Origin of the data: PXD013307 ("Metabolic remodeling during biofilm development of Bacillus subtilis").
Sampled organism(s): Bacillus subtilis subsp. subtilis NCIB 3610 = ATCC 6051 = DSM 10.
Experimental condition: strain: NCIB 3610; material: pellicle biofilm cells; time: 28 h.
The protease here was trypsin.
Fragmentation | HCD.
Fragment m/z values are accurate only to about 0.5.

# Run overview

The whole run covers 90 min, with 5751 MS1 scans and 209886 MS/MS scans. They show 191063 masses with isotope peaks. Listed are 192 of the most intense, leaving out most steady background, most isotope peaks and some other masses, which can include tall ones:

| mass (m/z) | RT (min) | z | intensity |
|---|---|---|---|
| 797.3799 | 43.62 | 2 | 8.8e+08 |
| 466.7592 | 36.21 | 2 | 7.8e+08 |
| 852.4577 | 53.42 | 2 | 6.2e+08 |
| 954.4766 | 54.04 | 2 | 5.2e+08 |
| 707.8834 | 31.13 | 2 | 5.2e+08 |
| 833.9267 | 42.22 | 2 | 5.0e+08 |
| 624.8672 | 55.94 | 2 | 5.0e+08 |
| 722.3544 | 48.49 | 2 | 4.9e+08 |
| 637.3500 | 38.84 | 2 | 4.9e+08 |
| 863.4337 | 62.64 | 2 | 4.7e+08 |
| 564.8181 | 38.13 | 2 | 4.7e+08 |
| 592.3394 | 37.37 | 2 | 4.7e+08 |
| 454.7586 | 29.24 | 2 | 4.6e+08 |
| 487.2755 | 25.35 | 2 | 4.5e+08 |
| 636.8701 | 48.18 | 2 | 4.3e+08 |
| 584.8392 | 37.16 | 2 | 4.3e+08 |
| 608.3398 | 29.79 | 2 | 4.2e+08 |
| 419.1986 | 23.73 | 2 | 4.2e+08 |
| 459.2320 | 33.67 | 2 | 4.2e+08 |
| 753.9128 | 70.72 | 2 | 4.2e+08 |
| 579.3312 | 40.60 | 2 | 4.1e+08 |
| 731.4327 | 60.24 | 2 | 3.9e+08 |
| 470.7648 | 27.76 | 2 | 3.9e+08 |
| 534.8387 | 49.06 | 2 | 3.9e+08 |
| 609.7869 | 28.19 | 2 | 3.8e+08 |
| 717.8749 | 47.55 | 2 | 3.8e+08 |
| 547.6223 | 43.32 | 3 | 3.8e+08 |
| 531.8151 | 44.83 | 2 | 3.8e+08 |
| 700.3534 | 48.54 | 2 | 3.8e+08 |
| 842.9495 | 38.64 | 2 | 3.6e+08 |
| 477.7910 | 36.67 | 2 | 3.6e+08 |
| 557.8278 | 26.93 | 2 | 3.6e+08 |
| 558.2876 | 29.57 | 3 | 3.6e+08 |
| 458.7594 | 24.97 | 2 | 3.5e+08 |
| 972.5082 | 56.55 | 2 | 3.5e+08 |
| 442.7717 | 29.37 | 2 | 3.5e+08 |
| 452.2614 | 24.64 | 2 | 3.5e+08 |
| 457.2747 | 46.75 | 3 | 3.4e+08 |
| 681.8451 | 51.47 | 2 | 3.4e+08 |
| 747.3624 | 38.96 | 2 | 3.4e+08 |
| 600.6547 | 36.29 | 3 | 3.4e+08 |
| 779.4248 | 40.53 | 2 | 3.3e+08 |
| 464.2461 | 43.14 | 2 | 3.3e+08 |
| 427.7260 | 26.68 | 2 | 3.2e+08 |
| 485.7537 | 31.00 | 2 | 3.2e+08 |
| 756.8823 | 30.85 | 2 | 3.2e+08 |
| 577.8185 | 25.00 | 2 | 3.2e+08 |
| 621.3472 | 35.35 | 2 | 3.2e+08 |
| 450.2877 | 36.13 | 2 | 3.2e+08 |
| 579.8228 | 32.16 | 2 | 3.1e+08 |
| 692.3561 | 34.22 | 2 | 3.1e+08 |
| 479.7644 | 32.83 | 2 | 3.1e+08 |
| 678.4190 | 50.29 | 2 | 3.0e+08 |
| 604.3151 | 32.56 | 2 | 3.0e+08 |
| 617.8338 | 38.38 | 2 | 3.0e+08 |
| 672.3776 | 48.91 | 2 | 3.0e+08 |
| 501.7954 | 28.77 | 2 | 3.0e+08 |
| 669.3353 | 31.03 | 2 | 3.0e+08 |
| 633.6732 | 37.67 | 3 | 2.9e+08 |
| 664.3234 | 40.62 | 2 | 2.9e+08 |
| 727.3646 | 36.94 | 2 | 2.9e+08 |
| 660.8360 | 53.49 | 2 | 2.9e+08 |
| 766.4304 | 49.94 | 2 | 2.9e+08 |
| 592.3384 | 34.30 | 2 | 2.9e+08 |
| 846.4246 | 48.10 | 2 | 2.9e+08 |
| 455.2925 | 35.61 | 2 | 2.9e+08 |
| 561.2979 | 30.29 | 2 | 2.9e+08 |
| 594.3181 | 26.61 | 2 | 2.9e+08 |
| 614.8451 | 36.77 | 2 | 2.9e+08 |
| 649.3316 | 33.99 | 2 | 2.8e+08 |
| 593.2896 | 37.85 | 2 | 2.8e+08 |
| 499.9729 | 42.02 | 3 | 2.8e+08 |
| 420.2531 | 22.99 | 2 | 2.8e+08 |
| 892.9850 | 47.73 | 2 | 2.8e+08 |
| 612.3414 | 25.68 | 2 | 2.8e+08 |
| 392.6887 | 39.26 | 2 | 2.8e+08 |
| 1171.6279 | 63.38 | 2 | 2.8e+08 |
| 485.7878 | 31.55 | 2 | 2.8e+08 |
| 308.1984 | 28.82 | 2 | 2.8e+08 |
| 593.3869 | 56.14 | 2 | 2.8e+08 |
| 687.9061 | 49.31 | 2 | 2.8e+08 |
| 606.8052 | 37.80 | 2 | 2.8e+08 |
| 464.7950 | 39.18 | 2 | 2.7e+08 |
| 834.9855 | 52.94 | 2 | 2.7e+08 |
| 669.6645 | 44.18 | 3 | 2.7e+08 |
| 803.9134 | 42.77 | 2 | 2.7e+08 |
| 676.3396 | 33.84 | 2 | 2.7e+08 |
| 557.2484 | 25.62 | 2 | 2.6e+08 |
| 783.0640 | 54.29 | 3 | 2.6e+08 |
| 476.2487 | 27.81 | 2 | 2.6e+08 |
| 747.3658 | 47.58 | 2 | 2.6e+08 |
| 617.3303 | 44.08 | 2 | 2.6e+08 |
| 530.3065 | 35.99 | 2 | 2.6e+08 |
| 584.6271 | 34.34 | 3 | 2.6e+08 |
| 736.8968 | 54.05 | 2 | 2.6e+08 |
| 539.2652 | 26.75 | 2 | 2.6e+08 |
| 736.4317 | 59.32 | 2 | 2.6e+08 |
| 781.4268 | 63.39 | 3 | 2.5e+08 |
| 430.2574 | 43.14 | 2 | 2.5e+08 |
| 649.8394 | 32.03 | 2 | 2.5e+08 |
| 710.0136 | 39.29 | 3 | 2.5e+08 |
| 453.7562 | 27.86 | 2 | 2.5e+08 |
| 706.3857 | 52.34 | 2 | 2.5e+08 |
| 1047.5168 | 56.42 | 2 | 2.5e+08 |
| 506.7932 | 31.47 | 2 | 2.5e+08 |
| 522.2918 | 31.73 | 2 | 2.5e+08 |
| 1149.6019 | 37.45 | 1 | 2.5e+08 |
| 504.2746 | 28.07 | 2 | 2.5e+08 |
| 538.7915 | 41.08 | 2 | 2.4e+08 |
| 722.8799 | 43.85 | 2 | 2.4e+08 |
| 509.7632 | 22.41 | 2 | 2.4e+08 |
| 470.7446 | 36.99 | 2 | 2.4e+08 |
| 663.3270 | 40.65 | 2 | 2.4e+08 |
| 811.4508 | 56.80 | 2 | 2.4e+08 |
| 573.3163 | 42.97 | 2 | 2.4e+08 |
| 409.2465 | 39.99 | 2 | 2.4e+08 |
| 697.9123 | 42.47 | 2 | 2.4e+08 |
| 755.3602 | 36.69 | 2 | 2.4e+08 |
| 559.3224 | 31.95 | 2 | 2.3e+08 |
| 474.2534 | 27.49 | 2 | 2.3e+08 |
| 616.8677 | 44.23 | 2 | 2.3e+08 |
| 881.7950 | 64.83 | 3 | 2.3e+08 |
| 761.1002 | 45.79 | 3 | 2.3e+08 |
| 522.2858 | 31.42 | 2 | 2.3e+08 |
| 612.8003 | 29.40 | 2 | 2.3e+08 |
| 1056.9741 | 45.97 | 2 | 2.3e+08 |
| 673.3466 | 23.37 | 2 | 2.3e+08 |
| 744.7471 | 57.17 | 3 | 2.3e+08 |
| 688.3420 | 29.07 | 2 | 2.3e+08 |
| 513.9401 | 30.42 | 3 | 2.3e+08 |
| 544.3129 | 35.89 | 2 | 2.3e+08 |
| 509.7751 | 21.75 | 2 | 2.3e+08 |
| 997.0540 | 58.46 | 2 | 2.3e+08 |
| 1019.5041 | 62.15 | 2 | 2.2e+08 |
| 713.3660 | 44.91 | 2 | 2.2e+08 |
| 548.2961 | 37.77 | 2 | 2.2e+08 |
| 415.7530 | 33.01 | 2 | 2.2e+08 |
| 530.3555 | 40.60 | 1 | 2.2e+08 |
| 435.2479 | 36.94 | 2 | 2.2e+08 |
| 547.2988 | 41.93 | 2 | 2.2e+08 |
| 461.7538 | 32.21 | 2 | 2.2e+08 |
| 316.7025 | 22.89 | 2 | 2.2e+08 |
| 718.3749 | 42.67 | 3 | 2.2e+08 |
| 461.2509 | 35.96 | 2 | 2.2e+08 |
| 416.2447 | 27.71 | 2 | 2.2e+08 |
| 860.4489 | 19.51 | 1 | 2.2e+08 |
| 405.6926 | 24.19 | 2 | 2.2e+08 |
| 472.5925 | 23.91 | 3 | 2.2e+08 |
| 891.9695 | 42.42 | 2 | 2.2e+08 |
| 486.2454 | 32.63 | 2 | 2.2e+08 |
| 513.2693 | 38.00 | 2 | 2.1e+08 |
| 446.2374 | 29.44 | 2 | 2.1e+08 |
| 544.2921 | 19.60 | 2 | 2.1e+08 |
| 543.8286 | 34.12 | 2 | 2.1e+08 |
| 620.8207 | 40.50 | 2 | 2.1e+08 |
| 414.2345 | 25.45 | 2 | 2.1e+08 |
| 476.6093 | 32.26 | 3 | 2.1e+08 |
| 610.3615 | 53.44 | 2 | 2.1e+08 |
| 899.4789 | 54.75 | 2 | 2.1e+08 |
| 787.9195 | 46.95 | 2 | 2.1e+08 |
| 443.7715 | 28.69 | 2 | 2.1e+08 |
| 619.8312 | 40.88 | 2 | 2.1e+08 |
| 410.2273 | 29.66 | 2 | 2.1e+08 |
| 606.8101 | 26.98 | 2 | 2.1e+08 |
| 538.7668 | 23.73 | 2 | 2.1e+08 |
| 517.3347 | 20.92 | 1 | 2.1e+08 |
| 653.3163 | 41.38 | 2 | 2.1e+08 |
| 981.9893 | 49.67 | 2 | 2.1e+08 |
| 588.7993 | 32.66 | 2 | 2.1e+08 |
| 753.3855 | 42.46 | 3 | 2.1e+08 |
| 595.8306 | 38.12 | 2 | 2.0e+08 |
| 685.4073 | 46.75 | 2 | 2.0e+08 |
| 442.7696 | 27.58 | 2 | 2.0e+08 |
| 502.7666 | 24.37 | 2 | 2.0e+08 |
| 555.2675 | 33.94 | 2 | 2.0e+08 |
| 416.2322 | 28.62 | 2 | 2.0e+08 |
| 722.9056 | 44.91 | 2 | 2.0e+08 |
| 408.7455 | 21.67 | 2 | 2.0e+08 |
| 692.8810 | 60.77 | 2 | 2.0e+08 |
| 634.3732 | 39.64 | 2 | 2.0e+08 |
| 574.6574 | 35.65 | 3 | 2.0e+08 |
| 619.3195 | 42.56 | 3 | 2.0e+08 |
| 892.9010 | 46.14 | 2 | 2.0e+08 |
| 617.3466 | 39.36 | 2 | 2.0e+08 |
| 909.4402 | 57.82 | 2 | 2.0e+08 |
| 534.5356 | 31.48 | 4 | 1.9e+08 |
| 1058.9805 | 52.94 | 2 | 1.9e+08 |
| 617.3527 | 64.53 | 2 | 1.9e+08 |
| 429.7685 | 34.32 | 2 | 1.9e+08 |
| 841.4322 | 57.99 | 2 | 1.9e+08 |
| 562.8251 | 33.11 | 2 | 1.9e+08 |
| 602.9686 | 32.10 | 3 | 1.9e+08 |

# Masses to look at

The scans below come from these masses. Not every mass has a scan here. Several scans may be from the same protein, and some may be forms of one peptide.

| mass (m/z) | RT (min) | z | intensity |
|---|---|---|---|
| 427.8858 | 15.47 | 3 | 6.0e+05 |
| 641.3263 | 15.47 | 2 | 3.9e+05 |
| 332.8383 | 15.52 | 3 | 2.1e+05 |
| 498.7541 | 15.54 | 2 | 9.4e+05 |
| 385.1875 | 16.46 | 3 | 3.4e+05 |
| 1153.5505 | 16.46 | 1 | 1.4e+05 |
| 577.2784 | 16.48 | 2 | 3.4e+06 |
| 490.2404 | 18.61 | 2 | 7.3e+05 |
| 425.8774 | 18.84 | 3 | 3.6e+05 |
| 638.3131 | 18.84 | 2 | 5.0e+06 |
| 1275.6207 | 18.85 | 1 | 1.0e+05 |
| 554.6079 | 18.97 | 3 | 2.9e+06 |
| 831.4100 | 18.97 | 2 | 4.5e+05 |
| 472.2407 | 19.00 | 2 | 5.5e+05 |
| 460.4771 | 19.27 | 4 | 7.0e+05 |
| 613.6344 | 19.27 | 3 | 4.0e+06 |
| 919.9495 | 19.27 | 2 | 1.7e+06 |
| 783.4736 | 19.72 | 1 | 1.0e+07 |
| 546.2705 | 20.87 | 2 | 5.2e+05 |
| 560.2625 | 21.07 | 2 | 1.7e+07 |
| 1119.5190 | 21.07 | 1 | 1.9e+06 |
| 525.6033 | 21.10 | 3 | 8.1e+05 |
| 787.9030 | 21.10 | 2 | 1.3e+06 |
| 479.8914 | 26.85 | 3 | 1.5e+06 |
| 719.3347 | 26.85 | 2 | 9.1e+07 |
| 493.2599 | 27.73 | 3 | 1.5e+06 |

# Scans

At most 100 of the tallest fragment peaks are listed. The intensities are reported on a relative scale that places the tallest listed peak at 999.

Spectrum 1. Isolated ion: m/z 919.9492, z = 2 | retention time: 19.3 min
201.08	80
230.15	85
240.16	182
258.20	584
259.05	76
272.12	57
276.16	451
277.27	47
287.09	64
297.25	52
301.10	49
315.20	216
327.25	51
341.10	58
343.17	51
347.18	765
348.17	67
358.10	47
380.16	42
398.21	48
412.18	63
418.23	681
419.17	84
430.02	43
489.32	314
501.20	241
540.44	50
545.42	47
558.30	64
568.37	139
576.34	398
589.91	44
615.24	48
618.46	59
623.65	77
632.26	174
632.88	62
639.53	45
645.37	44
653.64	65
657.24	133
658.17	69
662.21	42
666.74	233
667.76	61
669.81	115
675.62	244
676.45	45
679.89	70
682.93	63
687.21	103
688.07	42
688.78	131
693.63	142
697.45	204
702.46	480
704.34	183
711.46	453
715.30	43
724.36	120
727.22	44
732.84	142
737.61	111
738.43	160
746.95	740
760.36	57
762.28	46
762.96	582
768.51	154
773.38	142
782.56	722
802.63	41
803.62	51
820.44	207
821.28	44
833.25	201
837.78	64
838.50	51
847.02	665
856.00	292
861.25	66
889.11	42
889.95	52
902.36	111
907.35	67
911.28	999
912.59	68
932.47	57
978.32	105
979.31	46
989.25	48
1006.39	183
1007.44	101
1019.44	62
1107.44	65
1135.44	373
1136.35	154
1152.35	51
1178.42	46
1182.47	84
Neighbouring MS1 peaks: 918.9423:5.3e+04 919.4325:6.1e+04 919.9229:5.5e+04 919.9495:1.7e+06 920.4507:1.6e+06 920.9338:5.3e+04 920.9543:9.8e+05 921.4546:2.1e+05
Top hit: KADADRYSVEQSAAAEK
Probability correct: 0.99
Runners-up: n/a
Protein: Flotillin-like protein FloT (floT, O32076)
Identified fragments: 911.28 prec-H2O^2+, 347.18 y3, 746.95 b14^2+, 782.56 b15^2+, 418.23 y4, 847.02 b16^2+ or y16-H2O^2+, 762.96 y14^2+, 711.46 b13^2+, 276.16 y2, 576.34 y6, 1135.44 b10, 489.32 y5, 856.00 y16^2+, 501.20 b5, 315.20 b3, 820.44 b7, 833.25 y8, 1006.39 b9, 704.34 y7, 632.26 b11^2+, 1136.35 b10 M+1, 568.37 b10^2+, 657.24 b6, 669.81 y12^2+, 1007.44 b9 M+1, 1182.47 y11, 419.17 y4 M+1, 658.17 b6 M+1, 907.35 b8, 287.09 a3, 558.30 y6-H2O, 1019.44 y10, 932.47 y9, 297.25 b3-H2O, 821.28 b7 M+1

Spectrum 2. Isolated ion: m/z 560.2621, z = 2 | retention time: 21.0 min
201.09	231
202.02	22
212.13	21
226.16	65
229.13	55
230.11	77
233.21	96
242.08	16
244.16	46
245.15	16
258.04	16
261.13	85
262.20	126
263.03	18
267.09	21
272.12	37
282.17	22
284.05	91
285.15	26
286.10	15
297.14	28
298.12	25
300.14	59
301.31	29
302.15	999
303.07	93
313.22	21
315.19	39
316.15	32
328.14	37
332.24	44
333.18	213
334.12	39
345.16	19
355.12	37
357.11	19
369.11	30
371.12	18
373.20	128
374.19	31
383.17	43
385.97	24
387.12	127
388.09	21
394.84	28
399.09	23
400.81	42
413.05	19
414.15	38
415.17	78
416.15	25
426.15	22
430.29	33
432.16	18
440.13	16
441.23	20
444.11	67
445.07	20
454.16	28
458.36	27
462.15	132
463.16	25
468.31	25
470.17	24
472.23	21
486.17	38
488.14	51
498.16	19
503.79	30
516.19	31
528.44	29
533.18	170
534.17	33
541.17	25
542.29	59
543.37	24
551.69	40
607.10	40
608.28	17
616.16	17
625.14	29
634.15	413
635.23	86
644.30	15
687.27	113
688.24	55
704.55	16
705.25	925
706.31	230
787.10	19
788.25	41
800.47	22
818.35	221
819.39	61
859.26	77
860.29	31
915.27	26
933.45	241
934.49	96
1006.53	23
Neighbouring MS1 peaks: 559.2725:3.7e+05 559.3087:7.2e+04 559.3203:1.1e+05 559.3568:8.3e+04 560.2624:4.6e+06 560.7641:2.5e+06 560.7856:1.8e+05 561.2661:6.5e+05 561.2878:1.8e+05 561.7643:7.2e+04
Top hit: DADIATAEADK
Probability correct: 0.99
Runners-up: n/a
Protein: Flotillin-like protein FloT (floT, O32076)
Identified fragments: 302.15 b3, 705.25 y7, 634.15 y6, 933.45 y9, 706.31 y7 M+1, 818.35 y8, 333.18 y3, 533.18 y5, 462.15 y4, 387.12 a4, 262.20 y2, 687.27 y7-H2O, 934.49 y9 M+1, 284.05 b3-H2O, 635.23 y6 M+1, 415.17 b4, 819.39 y8 M+1, 486.17 b5, 534.17 y5 M+1, 516.19 y5-NH3, 416.15 b4 M+1, 463.16 y4 M+1, 800.47 y8-H2O

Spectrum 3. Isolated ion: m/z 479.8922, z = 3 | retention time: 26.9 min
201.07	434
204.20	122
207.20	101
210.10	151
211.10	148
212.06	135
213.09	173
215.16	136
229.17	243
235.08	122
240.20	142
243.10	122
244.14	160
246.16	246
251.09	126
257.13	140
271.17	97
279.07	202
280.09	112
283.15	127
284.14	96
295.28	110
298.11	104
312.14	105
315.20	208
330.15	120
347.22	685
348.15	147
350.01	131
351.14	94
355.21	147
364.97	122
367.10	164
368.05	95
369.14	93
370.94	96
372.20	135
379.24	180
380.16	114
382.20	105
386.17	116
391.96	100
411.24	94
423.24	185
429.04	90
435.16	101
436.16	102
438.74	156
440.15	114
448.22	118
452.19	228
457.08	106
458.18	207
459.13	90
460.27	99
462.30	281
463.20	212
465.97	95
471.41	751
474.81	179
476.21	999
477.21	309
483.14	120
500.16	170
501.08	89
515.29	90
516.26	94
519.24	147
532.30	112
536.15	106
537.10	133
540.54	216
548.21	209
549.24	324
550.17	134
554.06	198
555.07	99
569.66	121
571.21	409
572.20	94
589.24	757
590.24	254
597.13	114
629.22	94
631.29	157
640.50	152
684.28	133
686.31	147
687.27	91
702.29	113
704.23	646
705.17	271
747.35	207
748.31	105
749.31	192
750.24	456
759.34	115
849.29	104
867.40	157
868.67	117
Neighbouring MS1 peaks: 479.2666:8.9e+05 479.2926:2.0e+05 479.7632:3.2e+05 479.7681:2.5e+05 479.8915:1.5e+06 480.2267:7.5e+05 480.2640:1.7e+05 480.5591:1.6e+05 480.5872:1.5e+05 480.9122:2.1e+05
Top hit: ANADQAYDLETAR
Probability correct: 0.99
Runners-up: n/a
Protein: Flotillin-like protein FloT (floT, O32076)
Identified fragments: 476.21 y4, 589.24 y5, 347.22 y3, 704.23 y6, 571.21 b6, 477.21 y4 M+1, 705.17 y6 M+1, 590.24 y5 M+1, 246.16 y2, 458.18 y4-H2O, 500.16 b5, 867.40 y7, 257.13 b3, 372.20 b4, 330.15 y3-NH3, 483.14 b5-NH3, 849.29 b8, 572.20 b6 M+1

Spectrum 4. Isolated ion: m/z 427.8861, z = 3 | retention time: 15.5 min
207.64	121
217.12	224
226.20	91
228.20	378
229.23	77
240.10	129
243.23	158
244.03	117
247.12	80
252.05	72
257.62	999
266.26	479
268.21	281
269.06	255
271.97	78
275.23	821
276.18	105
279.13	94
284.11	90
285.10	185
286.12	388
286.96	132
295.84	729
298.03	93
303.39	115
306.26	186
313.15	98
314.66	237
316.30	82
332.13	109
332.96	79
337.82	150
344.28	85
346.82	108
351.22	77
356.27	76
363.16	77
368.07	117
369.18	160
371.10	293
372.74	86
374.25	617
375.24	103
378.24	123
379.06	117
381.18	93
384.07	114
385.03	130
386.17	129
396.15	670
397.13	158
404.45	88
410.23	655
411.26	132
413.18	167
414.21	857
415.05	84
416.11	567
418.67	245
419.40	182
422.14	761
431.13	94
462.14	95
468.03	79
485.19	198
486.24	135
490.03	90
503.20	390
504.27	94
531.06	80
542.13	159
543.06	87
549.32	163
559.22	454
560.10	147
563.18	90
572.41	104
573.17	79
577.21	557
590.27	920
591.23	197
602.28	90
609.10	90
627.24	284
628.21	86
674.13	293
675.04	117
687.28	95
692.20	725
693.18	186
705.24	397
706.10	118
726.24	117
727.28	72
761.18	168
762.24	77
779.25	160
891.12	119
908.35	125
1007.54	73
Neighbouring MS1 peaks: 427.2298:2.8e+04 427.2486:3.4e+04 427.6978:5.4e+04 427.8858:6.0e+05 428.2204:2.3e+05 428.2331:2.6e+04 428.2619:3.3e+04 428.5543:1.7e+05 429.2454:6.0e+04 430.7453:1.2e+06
Top hit: ERQYDSEVKK
Probability correct: 0.99
Runners-up: n/a
Protein: Flotillin-like protein FloT (floT, O32076)
Identified fragments: 590.27 y5, 414.21 b3, 275.23 y2, 422.14 prec-H2O^3+, 295.84 y5^2+, 692.20 b5, 396.15 b3-H2O, 374.25 y3, 577.21 b4, 559.22 b4-H2O or b9-H2O^2+, 705.24 y6, 503.20 y4, 286.12 b2, 591.23 y5 M+1, 693.18 b5 M+1, 779.25 b6, 908.35 b7, 207.64 b3^2+, 706.10 y6 M+1, 346.82 b5^2+, 375.24 y3 M+1, 415.05 b3 M+1, 356.27 y3-H2O, 1007.54 b8, 252.05 y4^2+

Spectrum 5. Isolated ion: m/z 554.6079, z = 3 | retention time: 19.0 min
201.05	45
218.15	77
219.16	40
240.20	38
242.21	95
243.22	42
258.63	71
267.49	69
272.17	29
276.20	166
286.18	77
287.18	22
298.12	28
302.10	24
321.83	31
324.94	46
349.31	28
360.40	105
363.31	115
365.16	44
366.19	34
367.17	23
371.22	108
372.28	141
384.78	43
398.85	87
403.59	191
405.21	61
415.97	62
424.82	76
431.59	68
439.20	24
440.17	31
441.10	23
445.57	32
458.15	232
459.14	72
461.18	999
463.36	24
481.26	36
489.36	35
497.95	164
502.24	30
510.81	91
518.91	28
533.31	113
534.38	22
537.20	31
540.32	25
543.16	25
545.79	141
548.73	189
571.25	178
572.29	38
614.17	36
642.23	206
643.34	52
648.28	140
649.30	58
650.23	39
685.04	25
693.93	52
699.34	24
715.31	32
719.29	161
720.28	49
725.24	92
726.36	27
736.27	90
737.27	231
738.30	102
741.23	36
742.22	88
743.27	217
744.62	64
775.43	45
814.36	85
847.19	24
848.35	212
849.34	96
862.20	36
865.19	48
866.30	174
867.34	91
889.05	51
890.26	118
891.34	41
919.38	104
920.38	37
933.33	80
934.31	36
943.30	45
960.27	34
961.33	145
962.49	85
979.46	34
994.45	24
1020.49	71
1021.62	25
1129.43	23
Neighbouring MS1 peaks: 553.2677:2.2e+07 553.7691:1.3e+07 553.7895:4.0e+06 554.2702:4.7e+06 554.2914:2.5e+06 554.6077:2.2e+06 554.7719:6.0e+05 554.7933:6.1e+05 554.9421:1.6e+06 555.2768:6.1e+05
Top hit: RDADIATAEADKETR
Probability correct: 0.99
Runners-up: n/a
Protein: Flotillin-like protein FloT (floT, O32076)
Identified fragments: 458.15 b4, 743.27 b7, 848.35 y7, 642.23 b6, 548.73 prec-H2O^3+, 571.25 b5, 276.20 y2, 719.29 y6, 372.28 b7^2+, 648.28 y5, 363.31 b7-H2O^2+, 533.31 y4, 360.40 y6^2+, 919.38 y8, 849.34 y7 M+1, 510.81 y9^2+, 398.85 b8-H2O^2+, 814.36 b8, 459.14 b4 M+1, 1020.49 y9, 405.21 y3, 649.30 y5 M+1, 693.93 b13^2+, 643.34 b6 M+1, 720.28 y6 M+1, 943.30 b9, 572.29 b5 M+1, 920.38 y8 M+1, 440.17 b4-H2O, 272.17 b2, 1021.62 y9 M+1, 1129.43 b11, 534.38 y4 M+1

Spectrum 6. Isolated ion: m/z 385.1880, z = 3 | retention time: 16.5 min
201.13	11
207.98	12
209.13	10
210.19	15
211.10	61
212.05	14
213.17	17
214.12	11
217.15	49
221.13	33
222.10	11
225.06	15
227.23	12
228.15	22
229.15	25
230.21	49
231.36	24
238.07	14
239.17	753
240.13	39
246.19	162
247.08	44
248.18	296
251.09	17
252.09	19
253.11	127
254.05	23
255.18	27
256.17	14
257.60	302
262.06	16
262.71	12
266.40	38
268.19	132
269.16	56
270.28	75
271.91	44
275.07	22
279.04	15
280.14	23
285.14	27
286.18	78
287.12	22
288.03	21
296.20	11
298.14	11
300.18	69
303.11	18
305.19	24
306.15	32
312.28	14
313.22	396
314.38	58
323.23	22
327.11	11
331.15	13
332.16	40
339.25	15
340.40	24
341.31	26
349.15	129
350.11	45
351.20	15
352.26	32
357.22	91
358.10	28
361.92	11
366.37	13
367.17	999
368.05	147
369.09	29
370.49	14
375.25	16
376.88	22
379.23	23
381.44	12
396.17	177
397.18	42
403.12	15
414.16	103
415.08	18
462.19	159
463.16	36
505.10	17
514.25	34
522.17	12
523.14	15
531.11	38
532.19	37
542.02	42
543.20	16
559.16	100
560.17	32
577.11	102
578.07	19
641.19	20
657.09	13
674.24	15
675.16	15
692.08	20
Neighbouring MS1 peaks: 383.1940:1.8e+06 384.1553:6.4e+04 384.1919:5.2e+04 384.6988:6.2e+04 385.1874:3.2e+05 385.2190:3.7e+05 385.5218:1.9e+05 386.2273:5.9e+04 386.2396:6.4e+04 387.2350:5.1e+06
Compared with scan 4, this peptide measures about 128.09 Da lighter. Recurring here: scan 4's b2 and b3. Shifted by that mass: scan 4's y3 to 246.19 (y2 here), y5 to 462.19 (y4 here).
Top hit: ERQYDSEVK
Probability correct: 0.99
Runners-up: n/a
Protein: Flotillin-like protein FloT (floT, O32076)
Identified fragments: 396.17 b3-H2O, 246.19 y2, 462.19 y4, 268.19 b2-H2O, 414.16 b3, 577.11 y5 or b4, 559.16 b4-H2O or y5-H2O, 357.22 y3-H2O, 286.18 b2, 463.16 y4 M+1, 415.08 b3 M+1

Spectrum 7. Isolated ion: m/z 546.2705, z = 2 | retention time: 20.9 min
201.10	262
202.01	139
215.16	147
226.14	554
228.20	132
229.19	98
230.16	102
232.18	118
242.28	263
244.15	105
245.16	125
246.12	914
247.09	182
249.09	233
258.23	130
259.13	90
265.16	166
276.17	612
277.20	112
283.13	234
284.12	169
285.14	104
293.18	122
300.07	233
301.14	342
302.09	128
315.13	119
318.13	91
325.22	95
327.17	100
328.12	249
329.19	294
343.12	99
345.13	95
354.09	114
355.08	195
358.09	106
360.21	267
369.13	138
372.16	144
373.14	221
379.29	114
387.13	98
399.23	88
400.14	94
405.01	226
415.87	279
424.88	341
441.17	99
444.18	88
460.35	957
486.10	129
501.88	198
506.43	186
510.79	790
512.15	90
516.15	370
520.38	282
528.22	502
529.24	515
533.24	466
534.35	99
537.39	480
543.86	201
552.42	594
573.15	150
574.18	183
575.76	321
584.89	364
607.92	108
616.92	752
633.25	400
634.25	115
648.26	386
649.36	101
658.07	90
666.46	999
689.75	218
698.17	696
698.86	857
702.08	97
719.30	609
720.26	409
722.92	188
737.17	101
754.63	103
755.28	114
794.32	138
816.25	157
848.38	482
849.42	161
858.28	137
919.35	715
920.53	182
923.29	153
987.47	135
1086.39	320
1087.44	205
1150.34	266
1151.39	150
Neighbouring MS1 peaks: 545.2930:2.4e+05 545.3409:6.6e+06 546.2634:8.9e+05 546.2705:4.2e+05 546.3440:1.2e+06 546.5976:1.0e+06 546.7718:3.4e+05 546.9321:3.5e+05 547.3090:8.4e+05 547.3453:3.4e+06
Against scan 5, this peptide measures about 570.28 Da lighter. The peaks in common include that scan's y3, y4, y5, y6, y6^2+, y7, y8 and y9^2+. Moved by the same mass: that scan's b8 to 244.15 (b3 here), b9 to 373.14 (b4 here).
Top hit: ATAEADKETR
Probability correct: 0.99
Runners-up: n/a
Protein: Flotillin-like protein FloT (floT, O32076)
Identified fragments: 460.35 y8^2+, 510.79 y9^2+, 919.35 y8, 276.17 y2, 719.30 y6, 226.14 b3-H2O, 848.38 y7, 537.39 prec-H2O^2+, 533.24 y4, 648.26 y5, 424.88 y7^2+, 360.21 y6^2+, 405.01 y3, 373.14 b4, 355.08 b4-H2O, 920.53 y8 M+1, 849.42 y7 M+1, 816.25 b8, 244.15 b3, 649.36 y5 M+1, 534.35 y4 M+1, 387.13 y3-H2O, 345.13 a4, 444.18 b5

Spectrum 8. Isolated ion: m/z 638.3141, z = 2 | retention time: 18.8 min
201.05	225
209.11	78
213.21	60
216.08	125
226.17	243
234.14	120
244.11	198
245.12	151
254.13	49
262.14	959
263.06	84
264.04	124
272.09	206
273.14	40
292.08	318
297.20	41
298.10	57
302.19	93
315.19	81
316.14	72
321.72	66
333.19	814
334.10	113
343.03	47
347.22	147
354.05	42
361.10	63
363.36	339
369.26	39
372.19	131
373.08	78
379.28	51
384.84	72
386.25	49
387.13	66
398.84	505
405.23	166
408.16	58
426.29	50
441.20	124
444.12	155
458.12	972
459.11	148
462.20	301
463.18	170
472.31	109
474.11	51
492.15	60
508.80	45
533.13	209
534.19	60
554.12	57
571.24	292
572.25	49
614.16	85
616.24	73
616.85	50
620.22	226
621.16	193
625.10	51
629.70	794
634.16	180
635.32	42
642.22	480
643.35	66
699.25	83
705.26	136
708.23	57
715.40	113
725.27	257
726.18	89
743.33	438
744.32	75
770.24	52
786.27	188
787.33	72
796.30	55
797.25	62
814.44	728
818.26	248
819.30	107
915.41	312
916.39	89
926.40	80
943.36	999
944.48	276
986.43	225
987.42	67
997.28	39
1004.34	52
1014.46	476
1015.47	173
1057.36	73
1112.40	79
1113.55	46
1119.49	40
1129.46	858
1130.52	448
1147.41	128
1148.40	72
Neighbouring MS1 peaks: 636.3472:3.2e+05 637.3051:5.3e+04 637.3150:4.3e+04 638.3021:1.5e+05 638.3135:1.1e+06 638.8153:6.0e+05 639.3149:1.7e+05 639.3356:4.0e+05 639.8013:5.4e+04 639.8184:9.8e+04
Compared with scan 2, the neutral mass is about 156.10 Da heavier. The peaks in common include that scan's y2, y3, y4, y5, y6, y7 and y8. Moved by the same mass: that scan's b3 to 458.12 (b4 here), b4 to 571.24 (b5 here), b5 to 642.22 (b6 here).
Top hit: RDADIATAEADK
Probability correct: 0.99
Runners-up: n/a
Protein: Flotillin-like protein FloT (floT, O32076)
Identified fragments: 943.36 b9, 458.12 b4, 262.14 y2, 1129.46 b11, 333.19 y3, 629.70 prec-H2O^2+, 814.44 b8, 642.22 b6, 1014.46 b10, 1130.52 b11 M+1, 743.33 b7, 462.20 y4, 571.24 b5, 944.48 b9 M+1, 725.27 b7-H2O, 818.26 y8, 986.43 y10-H2O or a10, 533.13 y5, 272.09 b2, 244.11 a2 or y2-H2O, 634.16 y6, 1015.47 b10 M+1, 444.12 y4-H2O, 459.11 b4 M+1, 705.26 y7, 372.19 b7^2+, 441.20 b4-NH3, 472.31 b9^2+, 819.30 y8 M+1, 726.18 b7-H2O M+1, 315.19 a3 or y3-H2O, 926.40 b9-NH3, 1112.40 b11-NH3, 744.32 b7 M+1, 616.24 y6-H2O, 643.35 b6 M+1, 797.25 b8-NH3, 534.19 y5 M+1, 554.12 b5-NH3, 796.30 b8-H2O, 572.25 b5 M+1, 254.13 b2-H2O, 343.03 b3, 1113.55 b11-NH3 M+1, 635.32 y6 M+1, 1119.49 y11

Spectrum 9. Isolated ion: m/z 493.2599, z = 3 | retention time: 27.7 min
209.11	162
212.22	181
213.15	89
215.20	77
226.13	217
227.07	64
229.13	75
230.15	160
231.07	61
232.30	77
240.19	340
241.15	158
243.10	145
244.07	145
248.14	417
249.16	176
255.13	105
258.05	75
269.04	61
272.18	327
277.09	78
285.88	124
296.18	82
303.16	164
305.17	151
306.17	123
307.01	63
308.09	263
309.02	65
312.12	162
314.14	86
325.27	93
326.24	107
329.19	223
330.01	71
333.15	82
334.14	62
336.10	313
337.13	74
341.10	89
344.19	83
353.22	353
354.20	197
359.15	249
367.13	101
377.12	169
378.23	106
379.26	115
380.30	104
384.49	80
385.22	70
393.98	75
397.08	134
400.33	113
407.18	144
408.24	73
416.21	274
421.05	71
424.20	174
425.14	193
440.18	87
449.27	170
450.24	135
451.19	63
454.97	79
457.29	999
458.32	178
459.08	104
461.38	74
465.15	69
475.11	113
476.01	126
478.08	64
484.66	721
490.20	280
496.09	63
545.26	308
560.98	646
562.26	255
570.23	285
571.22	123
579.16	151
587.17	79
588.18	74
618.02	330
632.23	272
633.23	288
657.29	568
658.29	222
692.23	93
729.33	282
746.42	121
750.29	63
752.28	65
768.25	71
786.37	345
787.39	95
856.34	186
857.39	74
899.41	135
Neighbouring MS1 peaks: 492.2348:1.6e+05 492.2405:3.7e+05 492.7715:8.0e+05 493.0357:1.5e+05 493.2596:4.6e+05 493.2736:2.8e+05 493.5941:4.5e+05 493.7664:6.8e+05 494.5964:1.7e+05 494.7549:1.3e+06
Top hit: DKN(deam)GYLESLGKPR
Probability correct: 0.95
Runners-up: n/a
Protein: Flotillin-like protein FloT (floT, O32076)
Identified fragments: 457.29 y4, 657.29 y6, 786.37 y7, 618.02 y11^2+, 272.18 y2, 416.21 b4, 562.26 b5-NH3, 359.15 b3, 329.19 y6^2+, 658.29 y6 M+1, 226.13 b2-H2O, 458.32 y4 M+1, 579.16 b5, 244.07 b2, 400.33 y3, 255.13 y2-NH3, 787.39 y7 M+1, 692.23 b6, 341.10 b3-H2O, 229.13 y4^2+

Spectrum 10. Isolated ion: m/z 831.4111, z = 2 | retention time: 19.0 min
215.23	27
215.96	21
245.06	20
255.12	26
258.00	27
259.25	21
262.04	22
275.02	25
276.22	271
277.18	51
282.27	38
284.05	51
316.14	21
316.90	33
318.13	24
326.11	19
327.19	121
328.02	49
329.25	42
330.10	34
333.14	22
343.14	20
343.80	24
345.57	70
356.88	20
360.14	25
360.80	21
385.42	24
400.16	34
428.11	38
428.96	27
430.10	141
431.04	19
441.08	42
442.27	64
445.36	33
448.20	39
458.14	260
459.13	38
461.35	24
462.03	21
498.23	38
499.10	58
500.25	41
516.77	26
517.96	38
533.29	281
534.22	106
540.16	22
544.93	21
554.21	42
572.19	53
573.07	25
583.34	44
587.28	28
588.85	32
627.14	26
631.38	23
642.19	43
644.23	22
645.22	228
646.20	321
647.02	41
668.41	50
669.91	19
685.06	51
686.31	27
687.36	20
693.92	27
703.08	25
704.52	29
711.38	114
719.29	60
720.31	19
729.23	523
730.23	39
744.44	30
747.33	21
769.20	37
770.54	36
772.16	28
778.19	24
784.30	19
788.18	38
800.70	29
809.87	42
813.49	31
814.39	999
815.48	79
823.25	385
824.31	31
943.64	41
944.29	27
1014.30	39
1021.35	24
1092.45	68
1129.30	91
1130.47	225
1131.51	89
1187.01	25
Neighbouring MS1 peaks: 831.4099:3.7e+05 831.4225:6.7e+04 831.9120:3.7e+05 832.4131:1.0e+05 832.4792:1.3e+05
The same neutral mass as scan 5, in a different charge state and at about the same time. The peaks in common include scan 5's b4, b8, b11, y2, y4 and y6.
Top hit: RDADIATAEADKETR
Probability correct: 0.99
Runners-up: n/a
Protein: Flotillin-like protein FloT (floT, O32076)
Identified fragments: 814.39 b8, 823.25 prec-NH3^2+, 533.29 y4, 276.22 y2, 458.14 b4, 430.10 a4, 534.22 y4 M+1, 1129.30 b11, 815.48 b8 M+1, 719.29 y6, 441.08 b4-NH3, 554.21 b5-NH3, 459.13 b4 M+1, 255.12 b2-NH3, 343.14 b3, 720.31 y6 M+1, 326.11 b3-NH3

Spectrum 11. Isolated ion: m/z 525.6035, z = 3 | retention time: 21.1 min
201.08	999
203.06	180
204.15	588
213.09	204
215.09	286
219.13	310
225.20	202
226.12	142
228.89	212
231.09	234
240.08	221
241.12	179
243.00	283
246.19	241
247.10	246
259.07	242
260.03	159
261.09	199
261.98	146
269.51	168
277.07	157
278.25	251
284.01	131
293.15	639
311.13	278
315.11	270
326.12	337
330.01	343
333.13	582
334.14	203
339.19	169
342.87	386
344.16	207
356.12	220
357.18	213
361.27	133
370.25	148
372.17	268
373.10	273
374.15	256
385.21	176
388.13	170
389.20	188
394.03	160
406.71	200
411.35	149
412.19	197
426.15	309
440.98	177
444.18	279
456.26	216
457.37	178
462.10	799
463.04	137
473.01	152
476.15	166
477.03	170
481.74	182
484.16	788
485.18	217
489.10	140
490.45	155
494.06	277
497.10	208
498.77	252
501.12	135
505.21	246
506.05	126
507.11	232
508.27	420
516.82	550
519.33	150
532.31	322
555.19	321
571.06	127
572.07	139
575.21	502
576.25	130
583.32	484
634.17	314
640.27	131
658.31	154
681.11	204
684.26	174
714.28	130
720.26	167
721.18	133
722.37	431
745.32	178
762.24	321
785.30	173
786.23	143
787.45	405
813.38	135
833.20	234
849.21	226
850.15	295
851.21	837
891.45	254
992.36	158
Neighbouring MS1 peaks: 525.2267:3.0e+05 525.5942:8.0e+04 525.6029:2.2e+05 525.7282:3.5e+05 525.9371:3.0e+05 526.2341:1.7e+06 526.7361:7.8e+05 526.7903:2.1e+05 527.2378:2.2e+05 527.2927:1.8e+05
Top hit: ARQQVTEQEMQVK
Probability correct: 0.99
Runners-up: n/a
Protein: Flotillin-like protein FloT (floT, O32076)
Identified fragments: 484.16 b4, 583.32 b5, 342.87 b6^2+, 762.24 y6, 634.17 y5, 891.45 y7, 505.21 y4, 246.19 y2, 356.12 b3, 485.18 b4 M+1, 684.26 b6, 992.36 y8, 813.38 b7

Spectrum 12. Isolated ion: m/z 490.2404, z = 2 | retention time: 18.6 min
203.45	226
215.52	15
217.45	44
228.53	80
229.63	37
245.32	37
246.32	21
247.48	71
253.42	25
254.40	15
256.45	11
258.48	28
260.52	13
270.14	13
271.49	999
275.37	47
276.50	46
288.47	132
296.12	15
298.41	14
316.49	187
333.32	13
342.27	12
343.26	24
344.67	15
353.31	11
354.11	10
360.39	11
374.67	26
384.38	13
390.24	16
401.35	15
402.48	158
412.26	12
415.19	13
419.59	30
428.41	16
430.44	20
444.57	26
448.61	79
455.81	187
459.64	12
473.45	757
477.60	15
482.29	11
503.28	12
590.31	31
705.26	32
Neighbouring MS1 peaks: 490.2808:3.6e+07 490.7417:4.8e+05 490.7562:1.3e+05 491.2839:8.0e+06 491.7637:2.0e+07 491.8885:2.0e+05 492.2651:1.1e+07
Relative to scan 4, the neutral mass is about 302.17 Da lighter. The peaks in common include scan 4's y2 and y5. Moved by the same mass: scan 4's b8 to 705.26 (b6 here).
Top hit: (pyro)-QYDSEVKK
Probability correct: 0.90
Runners-up: n/a
Protein: Flotillin-like protein FloT (floT, O32076)
Identified fragments: 275.37 y2, 705.26 b6, 590.31 y5

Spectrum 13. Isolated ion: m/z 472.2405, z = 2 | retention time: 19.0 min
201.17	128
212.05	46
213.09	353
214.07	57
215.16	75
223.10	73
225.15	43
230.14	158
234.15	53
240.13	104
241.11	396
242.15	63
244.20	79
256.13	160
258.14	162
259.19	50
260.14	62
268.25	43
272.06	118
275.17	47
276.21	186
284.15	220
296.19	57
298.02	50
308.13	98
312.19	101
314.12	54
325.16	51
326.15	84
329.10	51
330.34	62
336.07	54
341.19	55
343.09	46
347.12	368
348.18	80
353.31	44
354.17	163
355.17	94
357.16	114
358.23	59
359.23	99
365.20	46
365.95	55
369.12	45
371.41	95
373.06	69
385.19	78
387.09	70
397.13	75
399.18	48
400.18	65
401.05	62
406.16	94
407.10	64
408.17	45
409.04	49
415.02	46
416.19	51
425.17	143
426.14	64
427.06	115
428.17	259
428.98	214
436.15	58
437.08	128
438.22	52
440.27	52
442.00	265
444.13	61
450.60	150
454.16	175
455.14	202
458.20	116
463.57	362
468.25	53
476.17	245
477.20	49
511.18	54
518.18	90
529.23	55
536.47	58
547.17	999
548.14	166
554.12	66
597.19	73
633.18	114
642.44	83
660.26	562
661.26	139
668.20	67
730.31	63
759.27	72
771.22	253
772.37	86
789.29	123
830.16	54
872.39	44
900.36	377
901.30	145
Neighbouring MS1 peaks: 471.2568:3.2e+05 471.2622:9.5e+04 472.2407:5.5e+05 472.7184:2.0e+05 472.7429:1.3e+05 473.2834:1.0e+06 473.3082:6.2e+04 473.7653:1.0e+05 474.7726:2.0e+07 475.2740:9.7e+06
Top hit: AT(-h2o)EIAEAEK
Probability correct: 0.85
Runners-up: ATE(-h2o)IAEAEK, 0.05
Protein: Flotillin-like protein FloT (floT, O32076) (or a close relative)
Identified fragments under the best match: 547.17 y5, 660.26 y6, 347.12 y3, 463.57 prec-H2O^2+, 476.17 y4, 284.15 b3, 276.21 y2, 548.14 y5 M+1, 256.13 a3, 661.26 y6 M+1, 789.29 y7, 458.20 y4-H2O, 397.13 b4, 597.19 b6, 668.20 b7, 529.23 y5-H2O, 468.25 b5, 329.10 y3-H2O, 477.20 y4 M+1, 872.39 y8

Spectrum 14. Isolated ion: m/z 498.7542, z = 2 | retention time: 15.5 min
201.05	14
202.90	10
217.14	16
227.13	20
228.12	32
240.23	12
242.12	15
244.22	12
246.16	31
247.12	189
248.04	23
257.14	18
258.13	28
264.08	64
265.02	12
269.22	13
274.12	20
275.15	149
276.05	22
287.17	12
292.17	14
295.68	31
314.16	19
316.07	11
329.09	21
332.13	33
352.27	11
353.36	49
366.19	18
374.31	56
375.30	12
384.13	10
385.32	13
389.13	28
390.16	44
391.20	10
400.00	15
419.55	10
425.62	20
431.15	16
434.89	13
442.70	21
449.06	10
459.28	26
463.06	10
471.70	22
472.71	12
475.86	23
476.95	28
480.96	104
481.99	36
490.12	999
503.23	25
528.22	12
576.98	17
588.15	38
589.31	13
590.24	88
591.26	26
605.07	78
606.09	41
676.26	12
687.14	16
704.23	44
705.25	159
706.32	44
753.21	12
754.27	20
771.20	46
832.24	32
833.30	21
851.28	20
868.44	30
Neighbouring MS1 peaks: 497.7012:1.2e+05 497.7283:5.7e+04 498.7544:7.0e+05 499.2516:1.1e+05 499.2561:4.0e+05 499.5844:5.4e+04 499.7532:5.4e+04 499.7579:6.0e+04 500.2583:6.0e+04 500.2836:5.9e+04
Relative to scan 4, the neutral mass is about 285.14 Da lighter. Recurring here: that scan's y3, y4, y5 and y5^2+.
Top hit: QYDSEVKK
Probability correct: 0.99
Runners-up: n/a
Protein: Flotillin-like protein FloT (floT, O32076)
Identified fragments: 490.12 prec-H2O^2+, 705.25 y6 or b6-NH3, 275.15 y2 or b2-NH3, 590.24 y5, 605.07 b5-H2O, 264.08 a2, 374.31 y3, 704.23 b6-H2O, 390.16 b3-NH3, 832.24 b7-H2O, 295.68 y5^2+, 868.44 y7, 258.13 y2-NH3, 389.13 b3-H2O, 591.26 y5 M+1, 503.23 y4, 274.12 b2-H2O, 375.30 y3 M+1, 391.20 b3-NH3 M+1

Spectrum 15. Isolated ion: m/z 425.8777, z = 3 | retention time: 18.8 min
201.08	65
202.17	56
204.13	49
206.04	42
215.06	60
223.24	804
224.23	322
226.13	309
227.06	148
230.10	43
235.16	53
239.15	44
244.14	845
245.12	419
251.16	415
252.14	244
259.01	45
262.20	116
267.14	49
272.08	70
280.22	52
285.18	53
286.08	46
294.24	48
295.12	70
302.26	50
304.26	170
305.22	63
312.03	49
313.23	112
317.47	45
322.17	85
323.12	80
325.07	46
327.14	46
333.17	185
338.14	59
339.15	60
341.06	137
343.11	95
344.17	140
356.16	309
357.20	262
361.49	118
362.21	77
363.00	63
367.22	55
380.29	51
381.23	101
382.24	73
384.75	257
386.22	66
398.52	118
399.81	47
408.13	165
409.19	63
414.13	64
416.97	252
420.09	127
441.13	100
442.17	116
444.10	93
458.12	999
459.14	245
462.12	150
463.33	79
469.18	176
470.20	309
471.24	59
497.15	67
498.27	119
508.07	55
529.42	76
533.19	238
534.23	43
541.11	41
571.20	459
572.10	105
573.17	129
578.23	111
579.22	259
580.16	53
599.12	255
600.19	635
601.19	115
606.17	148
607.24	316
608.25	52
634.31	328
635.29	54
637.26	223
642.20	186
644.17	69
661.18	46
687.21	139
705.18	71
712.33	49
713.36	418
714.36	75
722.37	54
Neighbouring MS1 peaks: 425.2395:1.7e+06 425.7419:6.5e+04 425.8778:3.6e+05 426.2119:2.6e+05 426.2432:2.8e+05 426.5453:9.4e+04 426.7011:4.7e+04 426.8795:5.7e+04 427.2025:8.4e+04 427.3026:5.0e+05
Same neutral mass as scan 8, in a different charge state and at about the same time. The peaks in common include scan 8's b4, b5, b6, y2, y3, y4, y5 and y6.
Top hit: RDADIATAEADK
Probability correct: 0.99
Runners-up: n/a
Protein: Flotillin-like protein FloT (floT, O32076)
Identified fragments: 458.12 b4, 244.14 a2, 571.20 b5, 634.31 y6, 459.14 b4 M+1, 533.19 y5, 642.20 b6, 333.17 y3, 408.13 b8^2+, 462.12 y4, 420.09 prec-H2O^3+, 262.20 y2, 572.10 b5 M+1, 441.13 b4-NH3, 343.11 b3, 272.08 b2, 635.29 y6 M+1, 325.07 b3-H2O, 534.23 y5 M+1

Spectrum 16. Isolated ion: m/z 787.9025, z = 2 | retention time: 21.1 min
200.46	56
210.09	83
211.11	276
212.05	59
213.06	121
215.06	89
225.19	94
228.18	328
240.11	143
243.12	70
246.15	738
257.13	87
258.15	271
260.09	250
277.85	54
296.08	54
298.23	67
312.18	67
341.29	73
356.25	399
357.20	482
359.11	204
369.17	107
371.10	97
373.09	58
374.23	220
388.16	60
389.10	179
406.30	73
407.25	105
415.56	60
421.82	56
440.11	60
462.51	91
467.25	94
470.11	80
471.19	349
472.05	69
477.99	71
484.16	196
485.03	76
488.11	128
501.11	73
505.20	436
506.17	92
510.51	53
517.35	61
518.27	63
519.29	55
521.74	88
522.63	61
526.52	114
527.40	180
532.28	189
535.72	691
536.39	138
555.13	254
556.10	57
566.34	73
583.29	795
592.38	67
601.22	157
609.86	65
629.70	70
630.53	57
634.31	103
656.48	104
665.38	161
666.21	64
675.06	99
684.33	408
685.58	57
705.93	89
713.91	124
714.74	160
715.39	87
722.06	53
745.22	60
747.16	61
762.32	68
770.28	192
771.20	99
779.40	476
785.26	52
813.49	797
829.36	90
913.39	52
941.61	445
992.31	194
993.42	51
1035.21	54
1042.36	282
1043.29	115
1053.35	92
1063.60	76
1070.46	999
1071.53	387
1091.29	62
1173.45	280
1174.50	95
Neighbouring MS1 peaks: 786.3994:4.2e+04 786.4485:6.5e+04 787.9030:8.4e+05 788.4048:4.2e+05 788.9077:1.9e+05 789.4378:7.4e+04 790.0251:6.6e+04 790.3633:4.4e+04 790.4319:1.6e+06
The same neutral mass as scan 11, in a different charge state and at about the same time. Shared peaks include scan 11's b5, b6, b7, y2, y4, y5, y6 and y8.
Top hit: ARQQVTEQEMQVK
Probability correct: 0.99
Runners-up: n/a
Protein: Flotillin-like protein FloT (floT, O32076)
Identified fragments: 1070.46 b9, 813.49 b7, 583.29 b5, 246.15 y2, 535.72 b9^2+, 941.61 b8, 505.20 y4, 684.33 b6, 356.25 b3, 1071.53 b9 M+1, 471.19 b8^2+, 228.18 b2, 211.11 b2-NH3, 374.23 y3, 484.16 b4, 992.31 y8, 665.38 b11^2+ or y11-H2O^2+, 634.31 y5, 467.25 b4-NH3, 506.17 y4 M+1, 210.09 b2-H2O, 485.03 b4 M+1, 566.34 b5-NH3, 762.32 y6, 993.42 y8 M+1

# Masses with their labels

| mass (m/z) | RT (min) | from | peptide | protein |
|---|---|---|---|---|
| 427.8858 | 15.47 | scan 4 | ERQYDSEVKK | floT |
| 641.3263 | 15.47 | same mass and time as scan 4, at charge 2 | ERQYDSEVKK | floT |
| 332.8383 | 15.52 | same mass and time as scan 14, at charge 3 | QYDSEVKK | floT |
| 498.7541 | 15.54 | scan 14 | QYDSEVKK | floT |
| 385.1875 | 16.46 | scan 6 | ERQYDSEVK | floT |
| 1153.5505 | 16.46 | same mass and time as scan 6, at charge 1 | ERQYDSEVK | floT |
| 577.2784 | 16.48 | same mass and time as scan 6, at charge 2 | ERQYDSEVK | floT |
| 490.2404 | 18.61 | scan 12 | (pyro)-QYDSEVKK | floT |
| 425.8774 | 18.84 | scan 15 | RDADIATAEADK | floT |
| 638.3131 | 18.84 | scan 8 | RDADIATAEADK | floT |
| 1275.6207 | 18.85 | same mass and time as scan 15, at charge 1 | RDADIATAEADK | floT |
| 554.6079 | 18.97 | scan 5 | RDADIATAEADKETR | floT |
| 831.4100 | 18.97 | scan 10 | RDADIATAEADKETR | floT |
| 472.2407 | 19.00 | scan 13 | AT(-h2o)EIAEAEK (site uncertain) | floT (or a close relative) |
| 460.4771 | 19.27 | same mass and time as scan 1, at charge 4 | KADADRYSVEQSAAAEK | floT |
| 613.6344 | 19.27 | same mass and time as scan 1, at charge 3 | KADADRYSVEQSAAAEK | floT |
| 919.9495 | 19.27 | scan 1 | KADADRYSVEQSAAAEK | floT |
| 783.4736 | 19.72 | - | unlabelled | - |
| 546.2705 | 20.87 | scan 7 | ATAEADKETR | floT |
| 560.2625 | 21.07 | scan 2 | DADIATAEADK | floT |
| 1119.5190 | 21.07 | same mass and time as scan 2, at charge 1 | DADIATAEADK | floT |
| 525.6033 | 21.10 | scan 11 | ARQQVTEQEMQVK | floT |
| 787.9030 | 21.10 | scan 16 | ARQQVTEQEMQVK | floT |
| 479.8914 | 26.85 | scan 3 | ANADQAYDLETAR | floT |
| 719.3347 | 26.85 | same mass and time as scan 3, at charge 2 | ANADQAYDLETAR | floT |
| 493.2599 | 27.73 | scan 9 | DKN(deam)GYLESLGKPR | floT |

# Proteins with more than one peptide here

- Scans 1, 2, 3, 4, 5, 6, 7, 8, 9, 10, 11, 12, 13, 14, 15 and 16: 12 peptides of Flotillin-like protein FloT (floT, O32076). These scans cover residues 191-203, 209-223, 241-249, 267-292 and 311-337 of its 509 residues. 1 of the peptides could also come from a close relative.